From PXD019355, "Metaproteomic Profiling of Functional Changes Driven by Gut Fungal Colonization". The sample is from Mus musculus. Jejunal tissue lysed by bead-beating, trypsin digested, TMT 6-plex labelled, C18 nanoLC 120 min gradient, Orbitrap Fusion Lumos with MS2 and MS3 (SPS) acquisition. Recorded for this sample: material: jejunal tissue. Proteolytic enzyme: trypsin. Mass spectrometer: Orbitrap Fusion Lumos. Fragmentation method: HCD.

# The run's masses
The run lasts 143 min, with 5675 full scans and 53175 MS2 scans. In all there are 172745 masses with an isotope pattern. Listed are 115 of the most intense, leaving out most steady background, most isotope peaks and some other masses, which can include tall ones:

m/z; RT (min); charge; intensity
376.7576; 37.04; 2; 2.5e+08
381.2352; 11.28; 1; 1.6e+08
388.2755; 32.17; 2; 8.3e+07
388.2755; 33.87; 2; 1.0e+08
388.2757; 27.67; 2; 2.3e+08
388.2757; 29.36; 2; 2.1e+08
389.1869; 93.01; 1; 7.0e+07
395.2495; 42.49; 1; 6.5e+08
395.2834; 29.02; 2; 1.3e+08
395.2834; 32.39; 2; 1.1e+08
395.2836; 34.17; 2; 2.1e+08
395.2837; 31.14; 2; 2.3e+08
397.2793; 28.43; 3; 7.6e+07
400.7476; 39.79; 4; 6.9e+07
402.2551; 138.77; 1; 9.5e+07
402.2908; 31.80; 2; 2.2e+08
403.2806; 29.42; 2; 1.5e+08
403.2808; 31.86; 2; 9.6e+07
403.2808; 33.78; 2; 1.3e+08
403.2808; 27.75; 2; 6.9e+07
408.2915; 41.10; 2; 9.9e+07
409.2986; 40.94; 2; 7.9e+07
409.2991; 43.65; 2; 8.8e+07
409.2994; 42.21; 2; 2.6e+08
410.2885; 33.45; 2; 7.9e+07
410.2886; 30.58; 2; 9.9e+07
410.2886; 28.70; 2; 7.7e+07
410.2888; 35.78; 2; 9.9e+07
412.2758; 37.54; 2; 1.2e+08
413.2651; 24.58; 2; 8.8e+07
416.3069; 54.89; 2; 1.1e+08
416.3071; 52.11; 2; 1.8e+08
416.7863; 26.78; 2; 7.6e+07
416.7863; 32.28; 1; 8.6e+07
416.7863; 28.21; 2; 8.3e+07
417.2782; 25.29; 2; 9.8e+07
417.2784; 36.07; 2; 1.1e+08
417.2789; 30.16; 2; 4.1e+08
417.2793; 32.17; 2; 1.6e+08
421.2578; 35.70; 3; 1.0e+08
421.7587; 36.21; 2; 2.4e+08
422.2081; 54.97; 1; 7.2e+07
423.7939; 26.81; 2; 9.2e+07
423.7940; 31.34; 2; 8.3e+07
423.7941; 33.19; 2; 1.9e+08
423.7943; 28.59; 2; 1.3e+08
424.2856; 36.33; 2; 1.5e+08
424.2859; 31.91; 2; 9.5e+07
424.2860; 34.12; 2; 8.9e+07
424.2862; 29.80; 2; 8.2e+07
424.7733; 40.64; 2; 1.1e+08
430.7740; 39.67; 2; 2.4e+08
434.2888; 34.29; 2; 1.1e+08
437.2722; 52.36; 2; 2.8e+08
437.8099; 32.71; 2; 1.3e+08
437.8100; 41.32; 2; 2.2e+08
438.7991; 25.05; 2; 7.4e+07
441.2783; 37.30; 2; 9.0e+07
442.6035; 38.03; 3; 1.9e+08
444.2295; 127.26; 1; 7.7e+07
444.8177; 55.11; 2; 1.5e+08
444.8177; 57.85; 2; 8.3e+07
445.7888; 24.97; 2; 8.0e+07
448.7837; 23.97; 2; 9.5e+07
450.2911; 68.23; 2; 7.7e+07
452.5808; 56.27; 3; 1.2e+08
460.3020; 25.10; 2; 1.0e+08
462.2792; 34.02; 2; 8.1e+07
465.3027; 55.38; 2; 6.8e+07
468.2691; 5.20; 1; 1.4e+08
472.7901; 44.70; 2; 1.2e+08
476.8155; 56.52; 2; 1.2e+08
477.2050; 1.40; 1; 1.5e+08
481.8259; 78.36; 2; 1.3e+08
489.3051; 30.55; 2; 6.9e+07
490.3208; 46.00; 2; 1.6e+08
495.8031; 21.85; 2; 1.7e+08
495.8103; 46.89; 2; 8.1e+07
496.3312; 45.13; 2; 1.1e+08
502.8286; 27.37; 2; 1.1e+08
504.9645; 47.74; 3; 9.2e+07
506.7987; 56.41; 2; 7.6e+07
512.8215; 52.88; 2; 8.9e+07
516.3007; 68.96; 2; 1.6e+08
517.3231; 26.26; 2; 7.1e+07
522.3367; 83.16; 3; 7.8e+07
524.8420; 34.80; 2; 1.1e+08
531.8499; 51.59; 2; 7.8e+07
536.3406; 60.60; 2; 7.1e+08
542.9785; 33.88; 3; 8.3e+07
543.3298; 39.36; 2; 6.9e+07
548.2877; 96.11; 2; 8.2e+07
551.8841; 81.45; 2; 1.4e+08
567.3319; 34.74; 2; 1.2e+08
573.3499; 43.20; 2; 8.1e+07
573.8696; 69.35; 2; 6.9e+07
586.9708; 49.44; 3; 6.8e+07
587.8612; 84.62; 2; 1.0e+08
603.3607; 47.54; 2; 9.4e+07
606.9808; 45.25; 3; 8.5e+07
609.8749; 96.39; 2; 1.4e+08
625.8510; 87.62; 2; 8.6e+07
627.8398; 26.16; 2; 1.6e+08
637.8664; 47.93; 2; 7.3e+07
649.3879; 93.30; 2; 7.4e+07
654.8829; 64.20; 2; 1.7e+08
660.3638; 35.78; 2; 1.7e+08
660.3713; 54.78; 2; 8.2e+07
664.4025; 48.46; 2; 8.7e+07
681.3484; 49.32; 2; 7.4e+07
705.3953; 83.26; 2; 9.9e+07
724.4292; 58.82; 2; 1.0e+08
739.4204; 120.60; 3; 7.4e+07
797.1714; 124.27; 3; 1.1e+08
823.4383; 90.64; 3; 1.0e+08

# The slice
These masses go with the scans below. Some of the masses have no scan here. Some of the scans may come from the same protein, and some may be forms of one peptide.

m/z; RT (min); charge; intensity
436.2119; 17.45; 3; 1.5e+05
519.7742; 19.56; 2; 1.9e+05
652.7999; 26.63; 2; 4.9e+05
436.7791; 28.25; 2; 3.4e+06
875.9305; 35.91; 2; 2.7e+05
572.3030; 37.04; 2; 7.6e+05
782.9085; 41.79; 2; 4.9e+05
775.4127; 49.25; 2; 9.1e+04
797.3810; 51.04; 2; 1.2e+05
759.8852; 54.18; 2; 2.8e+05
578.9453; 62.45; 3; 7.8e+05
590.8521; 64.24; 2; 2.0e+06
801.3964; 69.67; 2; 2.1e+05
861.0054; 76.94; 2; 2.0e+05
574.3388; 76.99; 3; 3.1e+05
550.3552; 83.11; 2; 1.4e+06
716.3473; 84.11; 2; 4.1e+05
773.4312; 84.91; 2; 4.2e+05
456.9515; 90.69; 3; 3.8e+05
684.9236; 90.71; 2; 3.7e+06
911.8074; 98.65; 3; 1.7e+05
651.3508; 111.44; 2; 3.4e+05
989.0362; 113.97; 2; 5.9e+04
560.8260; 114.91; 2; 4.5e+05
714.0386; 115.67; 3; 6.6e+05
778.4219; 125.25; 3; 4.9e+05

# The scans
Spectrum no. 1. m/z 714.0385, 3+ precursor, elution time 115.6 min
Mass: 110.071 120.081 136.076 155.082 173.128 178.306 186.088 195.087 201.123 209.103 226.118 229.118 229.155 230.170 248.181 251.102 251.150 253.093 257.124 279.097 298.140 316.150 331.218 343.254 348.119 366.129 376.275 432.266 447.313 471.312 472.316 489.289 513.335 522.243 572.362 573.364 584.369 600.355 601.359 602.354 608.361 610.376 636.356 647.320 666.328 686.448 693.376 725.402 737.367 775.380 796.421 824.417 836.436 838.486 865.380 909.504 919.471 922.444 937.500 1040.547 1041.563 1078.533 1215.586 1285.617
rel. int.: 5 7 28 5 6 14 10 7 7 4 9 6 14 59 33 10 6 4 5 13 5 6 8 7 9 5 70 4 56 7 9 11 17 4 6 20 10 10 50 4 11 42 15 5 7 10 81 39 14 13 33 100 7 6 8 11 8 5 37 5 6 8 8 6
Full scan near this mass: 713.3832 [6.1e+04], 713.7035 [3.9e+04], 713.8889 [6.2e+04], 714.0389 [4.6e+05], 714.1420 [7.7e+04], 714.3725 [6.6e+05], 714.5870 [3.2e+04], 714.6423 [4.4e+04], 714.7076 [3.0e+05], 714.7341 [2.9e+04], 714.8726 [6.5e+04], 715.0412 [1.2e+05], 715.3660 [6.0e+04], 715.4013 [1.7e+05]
Top hit: (tmt)-TTGFGMIYDSLDYAK(tmt) (confidence 99%)
Protein: Small ribosomal subunit protein eS24 (Rps24, P62849)
Matched peaks:
120.081  imm(F)
136.076  imm(Y)
173.128  int SL-CO
201.123  int SL
229.118  int LD
230.170  intact tag
251.102  int YD-CO
279.097  int YD
298.140  int DSL-H2O
316.150  int DSL
331.218  b1
348.119  int YDS-H2O
366.129  int YDS
376.275  y1
432.266  b2
447.313  y2
489.289  b3
608.361  a4
610.376  y3
636.356  b4
693.376  b5
725.402  y4
796.421  a6
824.417  b6
838.486  y5
909.504  a7
937.500  b7
1040.547  y7
1215.586  b9

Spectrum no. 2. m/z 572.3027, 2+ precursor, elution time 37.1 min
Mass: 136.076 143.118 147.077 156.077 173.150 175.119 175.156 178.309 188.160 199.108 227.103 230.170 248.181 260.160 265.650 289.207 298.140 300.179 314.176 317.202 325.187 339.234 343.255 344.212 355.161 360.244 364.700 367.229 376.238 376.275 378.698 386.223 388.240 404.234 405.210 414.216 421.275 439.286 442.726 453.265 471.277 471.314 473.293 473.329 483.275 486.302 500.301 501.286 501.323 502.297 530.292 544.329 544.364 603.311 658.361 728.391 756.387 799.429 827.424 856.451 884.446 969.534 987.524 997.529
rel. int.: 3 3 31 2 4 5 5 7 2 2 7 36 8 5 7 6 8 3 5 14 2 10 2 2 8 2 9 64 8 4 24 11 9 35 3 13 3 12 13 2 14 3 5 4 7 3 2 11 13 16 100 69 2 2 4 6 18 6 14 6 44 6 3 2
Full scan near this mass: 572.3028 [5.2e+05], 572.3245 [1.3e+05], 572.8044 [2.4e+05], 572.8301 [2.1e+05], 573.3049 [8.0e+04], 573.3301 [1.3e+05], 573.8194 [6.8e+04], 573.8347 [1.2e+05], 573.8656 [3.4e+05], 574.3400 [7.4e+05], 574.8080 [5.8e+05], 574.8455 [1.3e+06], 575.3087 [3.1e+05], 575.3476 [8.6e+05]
Top hit: (tmt)-HYPEAGIQ (confidence 98%)
Protein: NADH dehydrogenase [ubiquinone] 1 alpha subcomplex subunit 10, mitochondrial (Ndufa10, Q99LC3)
Matched peaks:
136.076  imm(Y)
147.077  y1
199.108  int PE-CO
227.103  int PE
230.170  intact tag
260.160  y2
298.140  int PEA
339.234  a1
355.161  int PEAG
367.229  b1
378.698  b4²⁺
405.210  b5-H2O²⁺
414.216  b5²⁺
442.726  b6²⁺
502.297  a2
530.292  b2
728.391  a4
756.387  b4
799.429  a5
827.424  b5
856.451  a6
884.446  b6
969.534  a7
997.529  b7

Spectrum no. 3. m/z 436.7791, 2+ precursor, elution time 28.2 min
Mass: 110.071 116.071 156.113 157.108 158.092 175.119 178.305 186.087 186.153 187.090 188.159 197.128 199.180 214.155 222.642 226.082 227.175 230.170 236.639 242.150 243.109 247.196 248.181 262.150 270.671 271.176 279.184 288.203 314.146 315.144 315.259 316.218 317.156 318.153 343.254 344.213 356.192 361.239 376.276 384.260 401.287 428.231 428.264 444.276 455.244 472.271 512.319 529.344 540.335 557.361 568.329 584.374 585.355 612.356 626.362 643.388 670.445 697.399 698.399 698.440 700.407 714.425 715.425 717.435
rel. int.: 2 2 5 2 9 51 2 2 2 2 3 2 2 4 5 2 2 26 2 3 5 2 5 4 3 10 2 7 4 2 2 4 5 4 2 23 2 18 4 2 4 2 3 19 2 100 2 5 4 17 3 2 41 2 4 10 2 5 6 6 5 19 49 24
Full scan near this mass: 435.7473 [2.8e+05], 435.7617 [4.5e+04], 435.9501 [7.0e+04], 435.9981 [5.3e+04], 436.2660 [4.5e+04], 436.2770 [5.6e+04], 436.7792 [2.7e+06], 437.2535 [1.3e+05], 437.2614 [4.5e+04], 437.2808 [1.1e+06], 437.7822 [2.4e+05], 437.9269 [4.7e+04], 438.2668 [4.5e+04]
Top hit: MALRLLR (confidence 70%)
Protein: NADH dehydrogenase [ubiquinone] 1 alpha subcomplex subunit 10, mitochondrial (Ndufa10, Q99LC3), if the peptide is right
Matched peaks:
157.108  y1-H2O
158.092  y1-NH3
175.119  y1
199.180  int LL-CO
227.175  int LL
236.639  b4²⁺
271.176  y2-NH3
288.203  y2
384.260  y3-NH3
401.287  y3
428.264  precursor-NH3²⁺
444.276  a4
455.244  b4-NH3
472.271  b4
557.361  a5
568.329  b5-NH3
585.355  b5
670.445  a6
698.440  b6

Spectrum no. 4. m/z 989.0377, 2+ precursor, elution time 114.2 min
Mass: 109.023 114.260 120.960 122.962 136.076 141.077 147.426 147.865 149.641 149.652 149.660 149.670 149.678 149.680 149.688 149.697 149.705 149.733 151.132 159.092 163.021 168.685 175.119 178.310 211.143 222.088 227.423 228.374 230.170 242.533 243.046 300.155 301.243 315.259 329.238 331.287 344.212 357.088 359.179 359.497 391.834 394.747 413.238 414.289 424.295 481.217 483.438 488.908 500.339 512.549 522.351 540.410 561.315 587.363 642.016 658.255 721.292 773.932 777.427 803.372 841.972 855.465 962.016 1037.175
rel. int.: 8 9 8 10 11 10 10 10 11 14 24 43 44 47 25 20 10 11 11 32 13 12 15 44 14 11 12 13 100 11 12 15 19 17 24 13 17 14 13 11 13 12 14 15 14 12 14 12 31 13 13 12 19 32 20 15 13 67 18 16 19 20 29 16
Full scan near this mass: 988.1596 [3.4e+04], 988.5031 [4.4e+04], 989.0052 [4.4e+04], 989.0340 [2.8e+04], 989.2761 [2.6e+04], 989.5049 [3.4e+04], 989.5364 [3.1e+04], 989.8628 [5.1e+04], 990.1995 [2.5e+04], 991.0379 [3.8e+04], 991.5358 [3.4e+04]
Top hit: unidentified

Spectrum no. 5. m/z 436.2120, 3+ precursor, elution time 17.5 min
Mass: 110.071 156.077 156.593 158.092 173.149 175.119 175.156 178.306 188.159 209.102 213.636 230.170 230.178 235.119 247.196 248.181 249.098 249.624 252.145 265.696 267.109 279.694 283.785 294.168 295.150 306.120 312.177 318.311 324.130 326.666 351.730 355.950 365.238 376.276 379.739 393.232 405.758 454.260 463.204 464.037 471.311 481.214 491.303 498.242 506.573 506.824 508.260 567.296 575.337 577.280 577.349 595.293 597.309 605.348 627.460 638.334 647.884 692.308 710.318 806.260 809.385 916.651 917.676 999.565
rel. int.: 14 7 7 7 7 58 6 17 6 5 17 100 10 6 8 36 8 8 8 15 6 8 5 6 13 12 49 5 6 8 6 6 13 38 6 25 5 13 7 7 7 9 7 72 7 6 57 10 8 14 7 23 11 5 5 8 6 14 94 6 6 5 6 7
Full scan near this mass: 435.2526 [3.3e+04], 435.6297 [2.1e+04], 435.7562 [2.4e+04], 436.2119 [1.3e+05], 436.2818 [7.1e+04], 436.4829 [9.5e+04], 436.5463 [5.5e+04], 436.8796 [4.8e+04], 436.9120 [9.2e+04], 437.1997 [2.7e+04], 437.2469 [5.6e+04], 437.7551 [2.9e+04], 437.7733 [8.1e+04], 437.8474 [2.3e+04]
Top hit: (tmt)-YDSDVGEHR (confidence 99%)
Protein: H-2 class II histocompatibility antigen, A beta chain (H2-Ab1, P14483)
Matched peaks:
110.071  imm(H)
156.593  y2²⁺
158.092  y1-NH3
175.119  y1
230.170  intact tag
249.098  int EH-H2O
249.624  y4²⁺
267.109  int EH
294.168  y2-H2O
295.150  y2-NH3
306.120  int GEH-H2O
312.177  y2
324.130  int GEH
365.238  a1
393.232  b1
481.214  y4-NH3
498.242  y4
508.260  b2
567.296  a3
577.280  b3-H2O
595.293  b3
597.309  y5
692.308  b4-H2O
710.318  b4
809.385  b5

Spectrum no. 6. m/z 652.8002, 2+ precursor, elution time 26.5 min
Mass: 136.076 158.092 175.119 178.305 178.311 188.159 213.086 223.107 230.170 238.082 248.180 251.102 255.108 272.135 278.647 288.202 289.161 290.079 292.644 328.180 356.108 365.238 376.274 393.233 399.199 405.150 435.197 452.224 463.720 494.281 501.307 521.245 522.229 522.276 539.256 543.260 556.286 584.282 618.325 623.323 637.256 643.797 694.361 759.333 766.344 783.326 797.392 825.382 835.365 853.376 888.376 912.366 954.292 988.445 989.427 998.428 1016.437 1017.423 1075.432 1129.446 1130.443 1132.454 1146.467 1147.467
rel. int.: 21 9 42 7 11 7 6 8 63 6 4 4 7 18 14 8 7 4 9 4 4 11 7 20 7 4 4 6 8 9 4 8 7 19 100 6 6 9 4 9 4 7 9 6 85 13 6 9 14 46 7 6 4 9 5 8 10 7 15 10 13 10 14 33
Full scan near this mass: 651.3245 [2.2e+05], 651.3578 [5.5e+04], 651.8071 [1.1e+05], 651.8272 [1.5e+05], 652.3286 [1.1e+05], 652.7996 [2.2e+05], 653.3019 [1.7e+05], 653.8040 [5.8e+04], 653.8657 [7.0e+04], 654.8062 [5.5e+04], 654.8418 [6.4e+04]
Top hit: (tmt)-YEEDSYNR (confidence 99%)
Protein: Farnesyl pyrophosphate synthase (Fdps, Q920E5)
Matched peaks:
136.076  imm(Y)
158.092  y1-NH3
175.119  y1
223.107  int SY-CO
230.170  intact tag
251.102  int SY
272.135  y2-NH3
289.161  y2
365.238  a1
393.233  b1
435.197  y3-NH3
452.224  y3
494.281  a2
521.245  y4-H2O
522.229  y4-NH3
522.276  b2
539.256  y4
623.323  a3
637.256  y5-NH3
643.797  precursor-H2O²⁺
766.344  b4
783.326  y6
825.382  a5
835.365  b5-H2O
853.376  b5
912.366  y7
988.445  a6
998.428  b6-H2O
1016.437  b6

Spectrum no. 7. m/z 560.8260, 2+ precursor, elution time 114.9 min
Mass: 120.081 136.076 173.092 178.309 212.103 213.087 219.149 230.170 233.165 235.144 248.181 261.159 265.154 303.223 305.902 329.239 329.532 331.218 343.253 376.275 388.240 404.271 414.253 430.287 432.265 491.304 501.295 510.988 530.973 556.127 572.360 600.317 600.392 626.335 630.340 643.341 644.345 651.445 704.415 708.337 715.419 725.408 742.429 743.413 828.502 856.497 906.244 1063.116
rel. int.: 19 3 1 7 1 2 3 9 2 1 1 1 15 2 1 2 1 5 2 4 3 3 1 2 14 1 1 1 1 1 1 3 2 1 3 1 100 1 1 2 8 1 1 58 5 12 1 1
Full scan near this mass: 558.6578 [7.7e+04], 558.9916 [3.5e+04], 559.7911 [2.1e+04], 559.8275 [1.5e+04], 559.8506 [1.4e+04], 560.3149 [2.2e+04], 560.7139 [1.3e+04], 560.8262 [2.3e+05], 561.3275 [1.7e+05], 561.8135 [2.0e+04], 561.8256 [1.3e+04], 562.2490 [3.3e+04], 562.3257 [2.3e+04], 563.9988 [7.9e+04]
Top hit: (tmt)-TTPDVIFV (confidence 98%)
Protein: Small ribosomal subunit protein eS24 (Rps24, P62849)
Matched peaks:
120.081  imm(F)
213.087  int PD
230.170  intact tag
233.165  int IF-CO
261.159  int IF
265.154  y2
303.223  a1
331.218  b1
404.271  a2
414.253  b2-H2O
432.265  b2
626.335  b4-H2O
644.345  b4
715.419  a5
725.408  b5-H2O
743.413  b5
828.502  a6
856.497  b6

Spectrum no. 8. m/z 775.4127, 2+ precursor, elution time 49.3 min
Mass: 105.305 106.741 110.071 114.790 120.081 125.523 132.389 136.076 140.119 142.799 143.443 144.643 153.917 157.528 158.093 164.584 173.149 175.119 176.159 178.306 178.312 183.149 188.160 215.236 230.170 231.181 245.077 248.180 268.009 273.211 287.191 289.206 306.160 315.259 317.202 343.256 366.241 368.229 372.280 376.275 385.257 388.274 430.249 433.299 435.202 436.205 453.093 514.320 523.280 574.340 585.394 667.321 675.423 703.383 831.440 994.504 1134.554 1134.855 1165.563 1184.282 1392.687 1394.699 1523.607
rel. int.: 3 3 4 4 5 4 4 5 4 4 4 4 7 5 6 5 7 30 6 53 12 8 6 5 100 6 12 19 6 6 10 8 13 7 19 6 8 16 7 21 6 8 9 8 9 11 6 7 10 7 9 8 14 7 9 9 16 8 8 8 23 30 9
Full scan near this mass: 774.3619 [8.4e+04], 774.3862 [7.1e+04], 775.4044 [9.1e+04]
Top hit: (tmt)-SVTGEQYGNPIR (confidence 99%)
Protein: Stromal cell-derived factor 2-like protein 1 (Sdf2l1, Q9ESP1)
Matched peaks:
136.076  imm(Y)
158.093  y1-NH3
175.119  y1
230.170  intact tag
289.206  a1
317.202  b1
368.229  y3-NH3
385.257  y3
388.274  a2
574.340  b4
703.383  b5
831.440  b6
994.504  b7
1134.554  y10
1165.563  b9

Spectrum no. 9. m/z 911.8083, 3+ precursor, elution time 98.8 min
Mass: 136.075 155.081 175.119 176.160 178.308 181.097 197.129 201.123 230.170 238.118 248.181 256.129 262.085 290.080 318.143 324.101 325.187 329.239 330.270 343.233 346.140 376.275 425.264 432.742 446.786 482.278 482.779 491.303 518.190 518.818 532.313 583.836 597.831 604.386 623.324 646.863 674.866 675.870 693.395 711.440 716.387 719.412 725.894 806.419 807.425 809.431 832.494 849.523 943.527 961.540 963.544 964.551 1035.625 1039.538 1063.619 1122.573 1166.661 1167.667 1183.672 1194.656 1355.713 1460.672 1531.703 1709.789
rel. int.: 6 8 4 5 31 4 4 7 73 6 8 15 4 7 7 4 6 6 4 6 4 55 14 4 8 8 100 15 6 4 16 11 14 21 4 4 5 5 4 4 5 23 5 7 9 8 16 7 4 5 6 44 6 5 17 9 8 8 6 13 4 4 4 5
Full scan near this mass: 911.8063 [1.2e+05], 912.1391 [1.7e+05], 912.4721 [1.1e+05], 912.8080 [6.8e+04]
Top hit: (tmt)-FK(tmt)DDVMPGTYC(cam)EIDLDK(tmt) (confidence 99%)
Protein: Transmembrane 9 superfamily member 3 (Tm9sf3, Q9ET30)
Matched peaks:
136.075  imm(Y)
155.081  int PG
230.170  intact tag
238.118  int PGT-H2O
256.129  int PGT
262.085  int C(cam)E-CO
290.080  int C(cam)E
324.101  int YC(cam)
376.275  y1
425.264  b3²⁺
482.779  b4²⁺
491.303  y2
518.190  int C(cam)EID
532.313  b5²⁺
597.831  b6²⁺
604.386  y3
674.866  b8²⁺
716.387  b9-H2O²⁺
719.412  y4
832.494  y5
849.523  b3
943.527  y6-H2O
961.540  y6
964.551  b4
1035.625  a5
1063.619  b5
1166.661  a6
1167.667  a6 isotope
1194.656  b6

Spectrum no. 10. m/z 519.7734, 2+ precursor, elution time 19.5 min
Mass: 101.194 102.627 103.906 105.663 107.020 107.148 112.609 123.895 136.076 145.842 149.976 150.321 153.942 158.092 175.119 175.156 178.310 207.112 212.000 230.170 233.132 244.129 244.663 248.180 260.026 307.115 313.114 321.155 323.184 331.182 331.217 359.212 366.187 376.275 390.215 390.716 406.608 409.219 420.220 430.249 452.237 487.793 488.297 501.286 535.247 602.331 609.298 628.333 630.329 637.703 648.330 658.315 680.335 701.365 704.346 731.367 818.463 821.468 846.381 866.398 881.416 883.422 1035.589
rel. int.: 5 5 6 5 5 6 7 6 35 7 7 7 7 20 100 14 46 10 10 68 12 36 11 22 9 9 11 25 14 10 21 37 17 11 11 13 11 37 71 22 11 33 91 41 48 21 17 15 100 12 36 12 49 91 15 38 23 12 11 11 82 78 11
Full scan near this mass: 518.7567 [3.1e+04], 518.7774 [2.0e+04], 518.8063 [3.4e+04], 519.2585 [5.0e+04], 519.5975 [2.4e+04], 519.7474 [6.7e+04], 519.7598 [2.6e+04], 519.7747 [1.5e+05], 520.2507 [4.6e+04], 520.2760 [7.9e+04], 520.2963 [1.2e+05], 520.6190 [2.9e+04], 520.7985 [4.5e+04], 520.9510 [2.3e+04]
Top hit: (tmt)-EAAEAYR (confidence 99%)
Protein: N-alpha-acetyltransferase 15, NatA auxiliary subunit (Naa15, Q80UM3)
Matched peaks:
136.076  imm(Y)
158.092  y1-NH3
175.119  y1
230.170  intact tag
321.155  y2-NH3
331.217  a1
359.212  b1
409.219  y3
430.249  b2
501.286  b3
602.331  a4
609.298  y5
630.329  b4
680.335  y6
701.365  b5

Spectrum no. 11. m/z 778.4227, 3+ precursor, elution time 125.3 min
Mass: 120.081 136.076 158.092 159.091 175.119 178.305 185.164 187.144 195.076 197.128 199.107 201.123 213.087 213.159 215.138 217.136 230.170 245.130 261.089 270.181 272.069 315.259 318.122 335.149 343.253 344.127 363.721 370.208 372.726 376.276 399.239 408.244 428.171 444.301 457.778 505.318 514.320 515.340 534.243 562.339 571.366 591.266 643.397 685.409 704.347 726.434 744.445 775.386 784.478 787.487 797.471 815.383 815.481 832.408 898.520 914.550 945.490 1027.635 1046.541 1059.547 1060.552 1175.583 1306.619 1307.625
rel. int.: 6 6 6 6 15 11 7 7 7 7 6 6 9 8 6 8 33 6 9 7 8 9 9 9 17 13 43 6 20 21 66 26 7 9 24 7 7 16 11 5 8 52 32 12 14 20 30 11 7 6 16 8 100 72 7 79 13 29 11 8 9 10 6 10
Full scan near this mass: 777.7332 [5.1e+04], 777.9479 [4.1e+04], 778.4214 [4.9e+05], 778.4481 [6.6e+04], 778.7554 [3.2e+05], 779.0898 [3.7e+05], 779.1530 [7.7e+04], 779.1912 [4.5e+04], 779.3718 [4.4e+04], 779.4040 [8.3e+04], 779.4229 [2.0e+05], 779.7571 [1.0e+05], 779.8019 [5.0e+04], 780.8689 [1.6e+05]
Top hit: (tmt)-ITAQTAVLMETLGALGAQC(cam)R (confidence 99%)
Protein: Putative adenosylhomocysteinase 3 (Ahcyl2, Q68FL4)
Matched peaks:
158.092  y1-NH3
175.119  y1
185.164  int VL-CO
187.144  int TL-CO
197.128  int TL-H2O
213.159  int VL
215.138  int TL
217.136  int LM-CO
230.170  intact tag
245.130  int LM
261.089  int ME
315.259  a1
318.122  y2-NH3
335.149  y2
343.253  b1
370.208  int LGAQ
444.301  b2
515.340  b3
534.243  y4
591.266  y5
643.397  b4
704.347  y6
726.434  b5-H2O
744.445  b5
775.386  y7
787.487  a6
797.471  b6-H2O
815.383  y8-NH3
815.481  b6
832.408  y8
914.550  b7
945.490  y9
1027.635  b8
1046.541  y10
1175.583  y11
1306.619  y12

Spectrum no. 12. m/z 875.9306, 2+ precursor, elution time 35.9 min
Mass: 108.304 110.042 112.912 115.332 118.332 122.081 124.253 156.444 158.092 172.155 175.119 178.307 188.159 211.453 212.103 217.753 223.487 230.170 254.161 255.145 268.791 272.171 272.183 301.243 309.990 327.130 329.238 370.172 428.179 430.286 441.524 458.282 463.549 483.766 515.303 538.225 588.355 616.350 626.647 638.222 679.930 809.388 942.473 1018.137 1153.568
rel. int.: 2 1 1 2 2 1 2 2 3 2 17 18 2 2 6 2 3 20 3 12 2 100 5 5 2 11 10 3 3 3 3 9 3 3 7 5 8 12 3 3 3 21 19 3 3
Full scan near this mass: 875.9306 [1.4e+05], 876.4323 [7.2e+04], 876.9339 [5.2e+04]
Top hit: (tmt)-VEGTPNDPNPNDPR (confidence 99%)
Protein: Mannose-1-phosphate guanylyltransferase regulatory subunit alpha (Gmppa, Q922H4)
Matched peaks:
158.092  y1-NH3
175.119  y1
212.103  int PN
230.170  intact tag
254.161  y2-H2O
255.145  y2-NH3
272.171  y2
301.243  a1
327.130  int PND
329.238  b1
370.172  y3-NH3
428.179  int TPND
430.286  a2
458.282  b2
515.303  b3
538.225  int PNDPN
588.355  a4
616.350  b4
809.388  y7
942.473  b7
1153.568  b9

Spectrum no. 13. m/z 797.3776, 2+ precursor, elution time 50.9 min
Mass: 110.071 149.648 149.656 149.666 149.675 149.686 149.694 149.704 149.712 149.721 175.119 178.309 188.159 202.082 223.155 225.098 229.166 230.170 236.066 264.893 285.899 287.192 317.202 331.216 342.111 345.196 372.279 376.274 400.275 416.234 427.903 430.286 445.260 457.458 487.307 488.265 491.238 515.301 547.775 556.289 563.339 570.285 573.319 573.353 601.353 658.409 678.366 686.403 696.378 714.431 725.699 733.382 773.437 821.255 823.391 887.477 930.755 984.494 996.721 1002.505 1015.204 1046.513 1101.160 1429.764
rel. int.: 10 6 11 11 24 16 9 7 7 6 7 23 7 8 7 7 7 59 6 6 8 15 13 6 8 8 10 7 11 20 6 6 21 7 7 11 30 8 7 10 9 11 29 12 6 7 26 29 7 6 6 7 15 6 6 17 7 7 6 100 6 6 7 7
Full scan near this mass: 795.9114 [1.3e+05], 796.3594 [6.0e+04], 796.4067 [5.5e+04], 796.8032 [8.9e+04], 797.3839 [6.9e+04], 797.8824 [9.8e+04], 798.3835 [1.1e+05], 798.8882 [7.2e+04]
Top hit: (tmt)-SQQLSNDHIC(cam)Y (confidence 99%)
Protein: Mitogen-activated protein kinase 3 (Mapk3, Q63844)
Matched peaks:
110.071  imm(H)
230.170  intact tag
317.202  b1
342.111  y2
445.260  b2
556.289  b3-NH3
570.285  b8²⁺
573.319  b3
658.409  a4
686.403  b4
773.437  b5
887.477  b6
984.494  b7-H2O
1002.505  b7

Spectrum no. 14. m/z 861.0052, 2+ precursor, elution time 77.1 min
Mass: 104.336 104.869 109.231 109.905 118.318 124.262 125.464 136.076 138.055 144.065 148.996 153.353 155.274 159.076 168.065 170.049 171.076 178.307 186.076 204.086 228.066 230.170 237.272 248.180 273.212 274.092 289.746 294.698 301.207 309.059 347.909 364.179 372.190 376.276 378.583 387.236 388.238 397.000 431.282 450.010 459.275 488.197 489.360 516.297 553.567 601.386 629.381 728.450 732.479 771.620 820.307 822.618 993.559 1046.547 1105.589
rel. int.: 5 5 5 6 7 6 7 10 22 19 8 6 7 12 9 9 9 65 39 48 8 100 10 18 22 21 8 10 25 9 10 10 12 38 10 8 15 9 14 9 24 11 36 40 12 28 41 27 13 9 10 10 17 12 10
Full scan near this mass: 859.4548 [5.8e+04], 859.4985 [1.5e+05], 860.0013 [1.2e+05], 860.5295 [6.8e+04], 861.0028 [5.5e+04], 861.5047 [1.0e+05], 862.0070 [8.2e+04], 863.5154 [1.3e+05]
Top hit: (tmt)-ASAGLVTC(cam)GSVLK(tmt) (confidence 99%)
Protein: Stromal cell-derived factor 2-like protein 1 (Sdf2l1, Q9ESP1)
Matched peaks:
230.170  intact tag
273.212  a1
301.207  b1
376.276  y1
388.238  b2
431.282  a3
459.275  b3
489.360  y2
516.297  b4
601.386  a5
629.381  b5
728.450  b6
732.479  y5
993.559  y7
1046.547  b9

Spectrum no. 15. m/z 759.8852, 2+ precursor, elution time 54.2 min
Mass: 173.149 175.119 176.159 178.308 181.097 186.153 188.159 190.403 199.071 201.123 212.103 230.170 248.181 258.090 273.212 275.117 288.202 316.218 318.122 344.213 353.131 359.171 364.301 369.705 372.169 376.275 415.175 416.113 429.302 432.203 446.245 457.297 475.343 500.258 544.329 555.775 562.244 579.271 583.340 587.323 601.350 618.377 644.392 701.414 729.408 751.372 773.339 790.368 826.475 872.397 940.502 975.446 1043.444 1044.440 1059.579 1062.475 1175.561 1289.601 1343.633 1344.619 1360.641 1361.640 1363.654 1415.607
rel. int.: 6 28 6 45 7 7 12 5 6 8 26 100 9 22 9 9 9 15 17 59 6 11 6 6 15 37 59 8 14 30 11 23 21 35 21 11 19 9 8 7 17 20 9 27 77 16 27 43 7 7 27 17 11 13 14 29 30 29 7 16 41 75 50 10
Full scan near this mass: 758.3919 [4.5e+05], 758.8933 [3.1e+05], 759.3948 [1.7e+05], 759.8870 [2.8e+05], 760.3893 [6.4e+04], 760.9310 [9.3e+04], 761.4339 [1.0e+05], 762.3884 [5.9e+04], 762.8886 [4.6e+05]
Top hit: (tmt)-NLSGQPNFPC(cam)R (confidence 99%)
Protein: Transmembrane 9 superfamily member 3 (Tm9sf3, Q9ET30)
Matched peaks:
175.119  y1
201.123  int LS
212.103  int PN
230.170  intact tag
258.090  int PC(cam)
316.218  a1
318.122  y2-NH3
344.213  b1
359.171  int PNF
415.175  y3-NH3
429.302  a2
432.203  y3
457.297  b2
544.329  b3
562.244  y4-NH3
579.271  y4
583.340  b4-H2O
601.350  b4
701.414  a5
729.408  b5
751.372  precursor-NH3²⁺
773.339  y6-NH3
790.368  y6
940.502  b7
975.446  y8
1062.475  y9
1175.561  y10

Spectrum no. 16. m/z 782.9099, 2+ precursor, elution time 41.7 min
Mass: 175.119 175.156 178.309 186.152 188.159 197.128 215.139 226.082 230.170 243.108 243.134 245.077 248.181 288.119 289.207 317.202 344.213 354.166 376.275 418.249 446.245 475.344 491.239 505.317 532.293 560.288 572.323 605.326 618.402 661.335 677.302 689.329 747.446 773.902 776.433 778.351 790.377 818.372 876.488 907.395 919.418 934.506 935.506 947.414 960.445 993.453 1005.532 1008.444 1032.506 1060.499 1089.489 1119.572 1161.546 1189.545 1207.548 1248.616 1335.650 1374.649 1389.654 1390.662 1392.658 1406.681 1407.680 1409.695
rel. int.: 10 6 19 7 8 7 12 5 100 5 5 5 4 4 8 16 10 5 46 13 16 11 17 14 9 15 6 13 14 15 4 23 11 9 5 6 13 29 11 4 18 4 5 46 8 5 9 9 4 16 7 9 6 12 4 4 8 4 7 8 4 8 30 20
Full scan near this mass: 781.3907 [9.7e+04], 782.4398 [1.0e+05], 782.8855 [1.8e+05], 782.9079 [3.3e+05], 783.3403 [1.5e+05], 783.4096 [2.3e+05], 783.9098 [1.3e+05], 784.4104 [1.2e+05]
Top hit: (tmt)-SENEEELEK(tmt) (confidence 99%)
Protein: Metaxin-1 (Mtx1, P47802)
Matched peaks:
215.139  int EL-CO
230.170  intact tag
243.134  int EL
289.207  a1
317.202  b1
376.275  y1
418.249  a2
446.245  b2
505.317  y2
532.293  a3
560.288  b3
618.402  y3
661.335  a4
689.329  b4
747.446  y4
773.902  precursor-H2O²⁺
790.377  a5
818.372  b5
876.488  y5
919.418  a6
947.414  b6
1005.532  y6
1032.506  a7
1060.499  b7
1119.572  y7
1161.546  a8
1189.545  b8
1248.616  y8

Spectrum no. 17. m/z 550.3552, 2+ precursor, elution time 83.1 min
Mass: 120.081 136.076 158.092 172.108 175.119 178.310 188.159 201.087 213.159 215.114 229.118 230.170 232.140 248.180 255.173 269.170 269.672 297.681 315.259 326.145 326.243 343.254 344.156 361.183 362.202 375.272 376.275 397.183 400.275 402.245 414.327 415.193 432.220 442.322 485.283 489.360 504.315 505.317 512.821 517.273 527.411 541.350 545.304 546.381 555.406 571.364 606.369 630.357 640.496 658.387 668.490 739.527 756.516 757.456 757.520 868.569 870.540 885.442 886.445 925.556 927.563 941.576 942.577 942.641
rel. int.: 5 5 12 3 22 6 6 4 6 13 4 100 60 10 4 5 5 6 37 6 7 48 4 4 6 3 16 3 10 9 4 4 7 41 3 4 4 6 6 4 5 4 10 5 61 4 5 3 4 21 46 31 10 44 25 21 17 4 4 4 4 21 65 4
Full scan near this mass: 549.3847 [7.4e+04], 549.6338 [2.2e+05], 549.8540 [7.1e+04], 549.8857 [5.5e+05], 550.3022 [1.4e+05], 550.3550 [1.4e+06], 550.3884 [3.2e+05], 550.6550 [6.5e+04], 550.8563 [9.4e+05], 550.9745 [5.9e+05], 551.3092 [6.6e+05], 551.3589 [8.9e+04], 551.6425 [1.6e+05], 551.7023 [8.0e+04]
Top hit: (tmt)-IVLLAEGR (confidence 99%)
Protein: Putative adenosylhomocysteinase 3 (Ahcyl2, Q68FL4)
Matched peaks:
158.092  y1-NH3
175.119  y1
201.087  int AE
213.159  int VL
215.114  y2-NH3
230.170  intact tag
232.140  y2
315.259  a1
326.243  int VLL
343.254  b1
344.156  y3-NH3
361.183  y3
414.327  a2
415.193  y4-NH3
432.220  y4
442.322  b2
527.411  a3
541.350  precursor-H2O²⁺
545.304  y5
555.406  b3
640.496  a4
658.387  y6
668.490  b4
739.527  b5
757.456  y7
868.569  b6

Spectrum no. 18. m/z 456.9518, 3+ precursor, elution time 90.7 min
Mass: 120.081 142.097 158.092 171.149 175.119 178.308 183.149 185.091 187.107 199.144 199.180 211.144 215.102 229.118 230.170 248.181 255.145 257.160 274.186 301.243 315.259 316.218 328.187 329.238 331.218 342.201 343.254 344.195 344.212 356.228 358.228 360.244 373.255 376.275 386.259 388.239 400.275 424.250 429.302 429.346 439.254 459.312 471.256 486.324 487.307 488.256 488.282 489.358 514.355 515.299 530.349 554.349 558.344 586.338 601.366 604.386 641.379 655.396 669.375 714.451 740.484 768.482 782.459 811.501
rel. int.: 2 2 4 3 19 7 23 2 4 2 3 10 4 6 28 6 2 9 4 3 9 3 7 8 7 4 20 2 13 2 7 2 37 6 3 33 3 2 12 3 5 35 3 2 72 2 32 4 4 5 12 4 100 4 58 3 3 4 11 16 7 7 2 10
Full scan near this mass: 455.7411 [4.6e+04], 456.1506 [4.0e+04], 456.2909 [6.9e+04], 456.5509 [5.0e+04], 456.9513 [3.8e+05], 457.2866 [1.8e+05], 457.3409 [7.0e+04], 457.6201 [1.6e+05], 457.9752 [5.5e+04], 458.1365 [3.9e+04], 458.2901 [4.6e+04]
Top hit: (tmt)-TGVAPIIDVVR (confidence 99%)
Protein: Large ribosomal subunit protein uL15 (Rpl27a, P14115)
Matched peaks:
158.092  y1-NH3
171.149  int VV-CO
175.119  y1
183.149  int PI-CO
187.107  int DV-CO
199.144  int VV
211.144  int PI
215.102  int DV
229.118  int ID
230.170  intact tag
257.160  y2-NH3
274.186  y2
328.187  int IDV
331.218  b1
342.201  int IID
356.228  y3-NH3
360.244  a2
373.255  y3
388.239  b2
439.254  int PIID
459.312  a3
471.256  y4-NH3
487.307  b3
488.282  y4
530.349  a4
558.344  b4
601.366  y5
655.396  b5
714.451  y6
740.484  a6
768.482  b6
811.501  y7

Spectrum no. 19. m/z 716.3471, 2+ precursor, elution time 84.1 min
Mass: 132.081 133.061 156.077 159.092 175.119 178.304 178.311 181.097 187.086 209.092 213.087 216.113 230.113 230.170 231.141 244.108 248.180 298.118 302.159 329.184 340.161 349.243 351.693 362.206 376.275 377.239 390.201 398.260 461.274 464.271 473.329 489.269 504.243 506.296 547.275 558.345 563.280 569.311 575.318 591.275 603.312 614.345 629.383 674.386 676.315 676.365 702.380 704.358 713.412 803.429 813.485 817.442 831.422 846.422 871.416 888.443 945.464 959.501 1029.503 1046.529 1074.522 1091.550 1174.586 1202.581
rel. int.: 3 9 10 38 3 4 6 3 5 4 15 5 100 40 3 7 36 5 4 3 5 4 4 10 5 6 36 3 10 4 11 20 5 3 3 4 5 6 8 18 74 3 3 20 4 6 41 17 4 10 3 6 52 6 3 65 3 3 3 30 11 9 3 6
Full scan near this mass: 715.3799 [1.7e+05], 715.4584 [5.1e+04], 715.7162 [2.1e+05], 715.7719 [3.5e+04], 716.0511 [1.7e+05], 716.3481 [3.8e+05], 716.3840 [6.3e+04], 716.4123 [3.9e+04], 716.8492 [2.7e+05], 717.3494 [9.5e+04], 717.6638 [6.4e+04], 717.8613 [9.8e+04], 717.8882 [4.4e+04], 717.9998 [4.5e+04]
Top hit: (tmt)-C(cam)VNVEGWQPN (confidence 99%)
Protein: Putative adenosylhomocysteinase 3 (Ahcyl2, Q68FL4)
Matched peaks:
133.061  y1
159.092  imm(W)
213.087  y2-NH3
216.113  int GW-CO
230.113  y2
230.170  intact tag
244.108  int GW
340.161  y3-H2O
362.206  a1
390.201  b1
461.274  a2
489.269  b2
575.318  a3
603.312  b3
674.386  a4
702.380  b4
803.429  a5
831.422  b5
871.416  b6-NH3
888.443  b6
1046.529  a7
1074.522  b7
1174.586  a8
1202.581  b8

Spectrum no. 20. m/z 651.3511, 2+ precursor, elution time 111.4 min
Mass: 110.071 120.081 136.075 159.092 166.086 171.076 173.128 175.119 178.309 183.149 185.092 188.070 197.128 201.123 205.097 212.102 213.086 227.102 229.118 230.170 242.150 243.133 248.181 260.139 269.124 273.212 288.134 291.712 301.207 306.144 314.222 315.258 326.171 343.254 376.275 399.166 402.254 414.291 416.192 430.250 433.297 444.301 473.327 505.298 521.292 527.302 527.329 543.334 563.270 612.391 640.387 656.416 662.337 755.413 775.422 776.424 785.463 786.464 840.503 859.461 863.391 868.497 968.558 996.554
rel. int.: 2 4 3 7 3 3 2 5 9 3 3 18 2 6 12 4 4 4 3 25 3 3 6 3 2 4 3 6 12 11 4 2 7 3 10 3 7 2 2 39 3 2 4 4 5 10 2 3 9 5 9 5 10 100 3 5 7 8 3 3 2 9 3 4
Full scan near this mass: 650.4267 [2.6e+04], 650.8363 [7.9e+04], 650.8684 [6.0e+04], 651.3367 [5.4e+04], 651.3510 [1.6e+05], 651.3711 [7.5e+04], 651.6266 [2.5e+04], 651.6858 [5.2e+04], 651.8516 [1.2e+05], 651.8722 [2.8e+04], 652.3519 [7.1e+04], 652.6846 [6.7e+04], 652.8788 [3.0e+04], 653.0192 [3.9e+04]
Top hit: (tmt)-AEPIDIQTW (confidence 99%)
Protein: Acyl-CoA:lysophosphatidylglycerol acyltransferase 1 (Lpgat1, Q91YX5)
Matched peaks:
159.092  imm(W)
201.123  int ID-CO
205.097  y1
227.102  int EP
229.118  int ID
230.170  intact tag
242.150  int IQ
273.212  a1
288.134  y2-H2O
301.207  b1
306.144  y2
326.171  int PID
402.254  a2
416.192  y3-H2O
430.250  b2
527.302  b3
612.391  a4
640.387  b4
755.413  b5
840.503  a6
868.497  b6
968.558  a7
996.554  b7

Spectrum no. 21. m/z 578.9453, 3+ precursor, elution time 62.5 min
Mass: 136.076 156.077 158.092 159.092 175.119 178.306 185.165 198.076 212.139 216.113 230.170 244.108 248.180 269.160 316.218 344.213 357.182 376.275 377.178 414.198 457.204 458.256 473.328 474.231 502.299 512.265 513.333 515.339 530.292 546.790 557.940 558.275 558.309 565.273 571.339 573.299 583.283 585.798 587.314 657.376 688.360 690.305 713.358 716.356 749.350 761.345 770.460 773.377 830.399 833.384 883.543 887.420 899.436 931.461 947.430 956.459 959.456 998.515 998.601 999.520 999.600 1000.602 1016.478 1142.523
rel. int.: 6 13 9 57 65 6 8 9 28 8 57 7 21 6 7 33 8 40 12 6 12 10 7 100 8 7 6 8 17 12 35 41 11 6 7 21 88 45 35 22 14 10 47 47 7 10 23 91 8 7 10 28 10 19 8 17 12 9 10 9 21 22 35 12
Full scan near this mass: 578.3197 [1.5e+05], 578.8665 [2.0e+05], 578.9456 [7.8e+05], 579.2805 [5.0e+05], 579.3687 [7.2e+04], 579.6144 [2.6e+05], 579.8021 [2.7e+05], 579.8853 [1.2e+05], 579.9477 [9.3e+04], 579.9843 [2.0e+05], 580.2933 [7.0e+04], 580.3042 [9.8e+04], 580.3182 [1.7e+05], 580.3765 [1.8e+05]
Top hit: (tmt)-NWGEGWGLMPSDR as its M+1 isotope (confidence 99%)
Protein: Alpha-amylase 1 (Amy1, P00687)
Matched peaks:
158.092  y1-NH3
159.092  imm(W)
175.119  y1
230.170  intact tag
316.218  a1
344.213  b1
377.178  y3
457.204  y4-NH3
474.231  y4
502.299  a2
530.292  b2
587.314  b3
688.360  a4
716.356  b4
773.377  b5
931.461  a6
959.456  b6
1016.478  b7

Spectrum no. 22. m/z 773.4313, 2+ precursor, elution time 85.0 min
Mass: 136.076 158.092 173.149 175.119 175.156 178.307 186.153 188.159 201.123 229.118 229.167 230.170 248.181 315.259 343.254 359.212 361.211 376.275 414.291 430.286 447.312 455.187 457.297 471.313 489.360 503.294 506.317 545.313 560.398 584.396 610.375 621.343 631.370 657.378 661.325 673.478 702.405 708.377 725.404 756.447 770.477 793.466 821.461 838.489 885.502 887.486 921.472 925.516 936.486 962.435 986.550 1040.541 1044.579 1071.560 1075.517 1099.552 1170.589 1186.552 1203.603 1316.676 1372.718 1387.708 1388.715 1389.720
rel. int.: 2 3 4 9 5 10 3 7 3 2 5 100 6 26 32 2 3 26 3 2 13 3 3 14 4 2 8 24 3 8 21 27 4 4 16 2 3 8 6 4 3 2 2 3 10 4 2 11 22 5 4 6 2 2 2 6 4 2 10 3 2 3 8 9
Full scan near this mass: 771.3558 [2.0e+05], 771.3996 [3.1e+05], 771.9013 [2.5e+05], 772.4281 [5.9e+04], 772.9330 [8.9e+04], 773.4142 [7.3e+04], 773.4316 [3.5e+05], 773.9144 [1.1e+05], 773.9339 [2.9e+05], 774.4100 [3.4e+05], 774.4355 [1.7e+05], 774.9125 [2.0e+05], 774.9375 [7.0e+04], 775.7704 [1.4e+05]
Against scan 1, this peptide measures about 594.25 Da lighter. Shared peaks include that scan's y1, y2, y3, y4, y5 and y7. Shifted by that mass: scan 1's b7 to 343.254 (b1 here), b9 to 621.343 (b3 here).
Top hit: (tmt)-IYDSLDYAK(tmt) (confidence 99%)
Protein: Small ribosomal subunit protein eS24 (Rps24, P62849)
Matched peaks:
136.076  imm(Y)
201.123  int SL
229.118  int LD
230.170  intact tag
315.259  a1
343.254  b1
376.275  y1
430.286  y2-NH3
447.312  y2
506.317  b2
610.375  y3
621.343  b3
708.377  b4
725.404  y4
793.466  a5
821.461  b5
838.489  y5
925.516  y6
936.486  b6
1040.541  y7
1071.560  a7
1099.552  b7
1170.589  b8
1203.603  y8

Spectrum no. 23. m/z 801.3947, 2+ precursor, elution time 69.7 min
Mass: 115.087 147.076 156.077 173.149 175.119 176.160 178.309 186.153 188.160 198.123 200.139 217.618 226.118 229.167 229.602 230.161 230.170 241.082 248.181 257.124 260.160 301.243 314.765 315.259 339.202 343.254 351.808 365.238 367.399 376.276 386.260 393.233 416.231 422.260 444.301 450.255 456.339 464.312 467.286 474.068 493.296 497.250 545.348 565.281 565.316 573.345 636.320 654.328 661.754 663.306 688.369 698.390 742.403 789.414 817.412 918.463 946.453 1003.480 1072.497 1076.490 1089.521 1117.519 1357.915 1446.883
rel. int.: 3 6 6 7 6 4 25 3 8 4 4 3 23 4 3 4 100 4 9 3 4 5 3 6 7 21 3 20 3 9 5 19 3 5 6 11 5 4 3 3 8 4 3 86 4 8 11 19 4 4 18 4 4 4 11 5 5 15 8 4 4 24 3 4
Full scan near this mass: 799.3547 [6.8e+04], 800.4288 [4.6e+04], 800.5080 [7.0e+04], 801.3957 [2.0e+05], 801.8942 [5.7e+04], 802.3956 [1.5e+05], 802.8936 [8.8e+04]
Top hit: (tmt)-LTEDEEGNPQLQ (confidence 99%)
Protein: Pyruvate dehydrogenase protein X component, mitochondrial (Pdhx, Q8BKZ9)
Matched peaks:
147.076  y1
230.170  intact tag
260.160  y2
315.259  a1
339.202  int PQL
343.254  b1
444.301  b2
545.348  a3
573.345  b3
688.369  b4
789.414  a5
817.412  b5
918.463  a6
946.453  b6
1003.480  b7
1089.521  a8
1117.519  b8

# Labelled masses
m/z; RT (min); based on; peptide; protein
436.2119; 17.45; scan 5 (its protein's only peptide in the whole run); (tmt)-YDSDVGEHR; H2-Ab1 (rests on one peptide)
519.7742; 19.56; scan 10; (tmt)-EAAEAYR; Naa15
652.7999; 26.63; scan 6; (tmt)-YEEDSYNR; Fdps
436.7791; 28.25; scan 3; MALRLLR (uncertain); Ndufa10, if the peptide is right
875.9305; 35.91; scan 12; (tmt)-VEGTPNDPNPNDPR; Gmppa
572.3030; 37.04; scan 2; (tmt)-HYPEAGIQ; Ndufa10
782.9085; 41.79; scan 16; (tmt)-SENEEELEK(tmt); Mtx1
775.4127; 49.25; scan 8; (tmt)-SVTGEQYGNPIR; Sdf2l1
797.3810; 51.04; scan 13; (tmt)-SQQLSNDHIC(cam)Y; Mapk3
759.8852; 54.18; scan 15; (tmt)-NLSGQPNFPC(cam)R; Tm9sf3
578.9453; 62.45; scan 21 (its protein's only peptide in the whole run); (tmt)-NWGEGWGLMPSDR as its M+1 isotope; Amy1 (rests on one peptide)
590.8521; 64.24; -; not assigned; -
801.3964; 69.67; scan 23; (tmt)-LTEDEEGNPQLQ; Pdhx
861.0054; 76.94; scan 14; (tmt)-ASAGLVTC(cam)GSVLK(tmt); Sdf2l1
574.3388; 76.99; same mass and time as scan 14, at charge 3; (tmt)-ASAGLVTC(cam)GSVLK(tmt); Sdf2l1
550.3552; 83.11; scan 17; (tmt)-IVLLAEGR; Ahcyl2
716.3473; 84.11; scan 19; (tmt)-C(cam)VNVEGWQPN; Ahcyl2
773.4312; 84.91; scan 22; (tmt)-IYDSLDYAK(tmt); Rps24
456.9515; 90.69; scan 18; (tmt)-TGVAPIIDVVR; Rpl27a
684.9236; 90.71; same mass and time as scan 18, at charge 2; (tmt)-TGVAPIIDVVR; Rpl27a
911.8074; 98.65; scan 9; (tmt)-FK(tmt)DDVMPGTYC(cam)EIDLDK(tmt); Tm9sf3
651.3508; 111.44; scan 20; (tmt)-AEPIDIQTW; Lpgat1
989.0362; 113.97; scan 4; not assigned; -
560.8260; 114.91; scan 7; (tmt)-TTPDVIFV; Rps24
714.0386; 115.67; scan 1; (tmt)-TTGFGMIYDSLDYAK(tmt); Rps24
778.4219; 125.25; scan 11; (tmt)-ITAQTAVLMETLGALGAQC(cam)R; Ahcyl2

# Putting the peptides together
- Scans 1, 7 and 22: 3 peptides of Small ribosomal subunit protein eS24 (Rps24, P62849). These scans cover residues 50-57 and 69-83 of its 133 residues.
- Scans 8 and 14: 2 peptides of Stromal cell-derived factor 2-like protein 1 (Sdf2l1, Q9ESP1). These scans cover residues 31-43 and 172-183 of its 221 residues.
- Scans 9 and 15: 2 peptides of Transmembrane 9 superfamily member 3 (Tm9sf3, Q9ET30). These scans cover residues 96-112 and 417-427 of its 587 residues.
- Scans 11, 17 and 19: 3 peptides of Putative adenosylhomocysteinase 3 (Ahcyl2, Q68FL4). These scans cover residues 237-256, 298-307 and 517-524 of its 613 residues.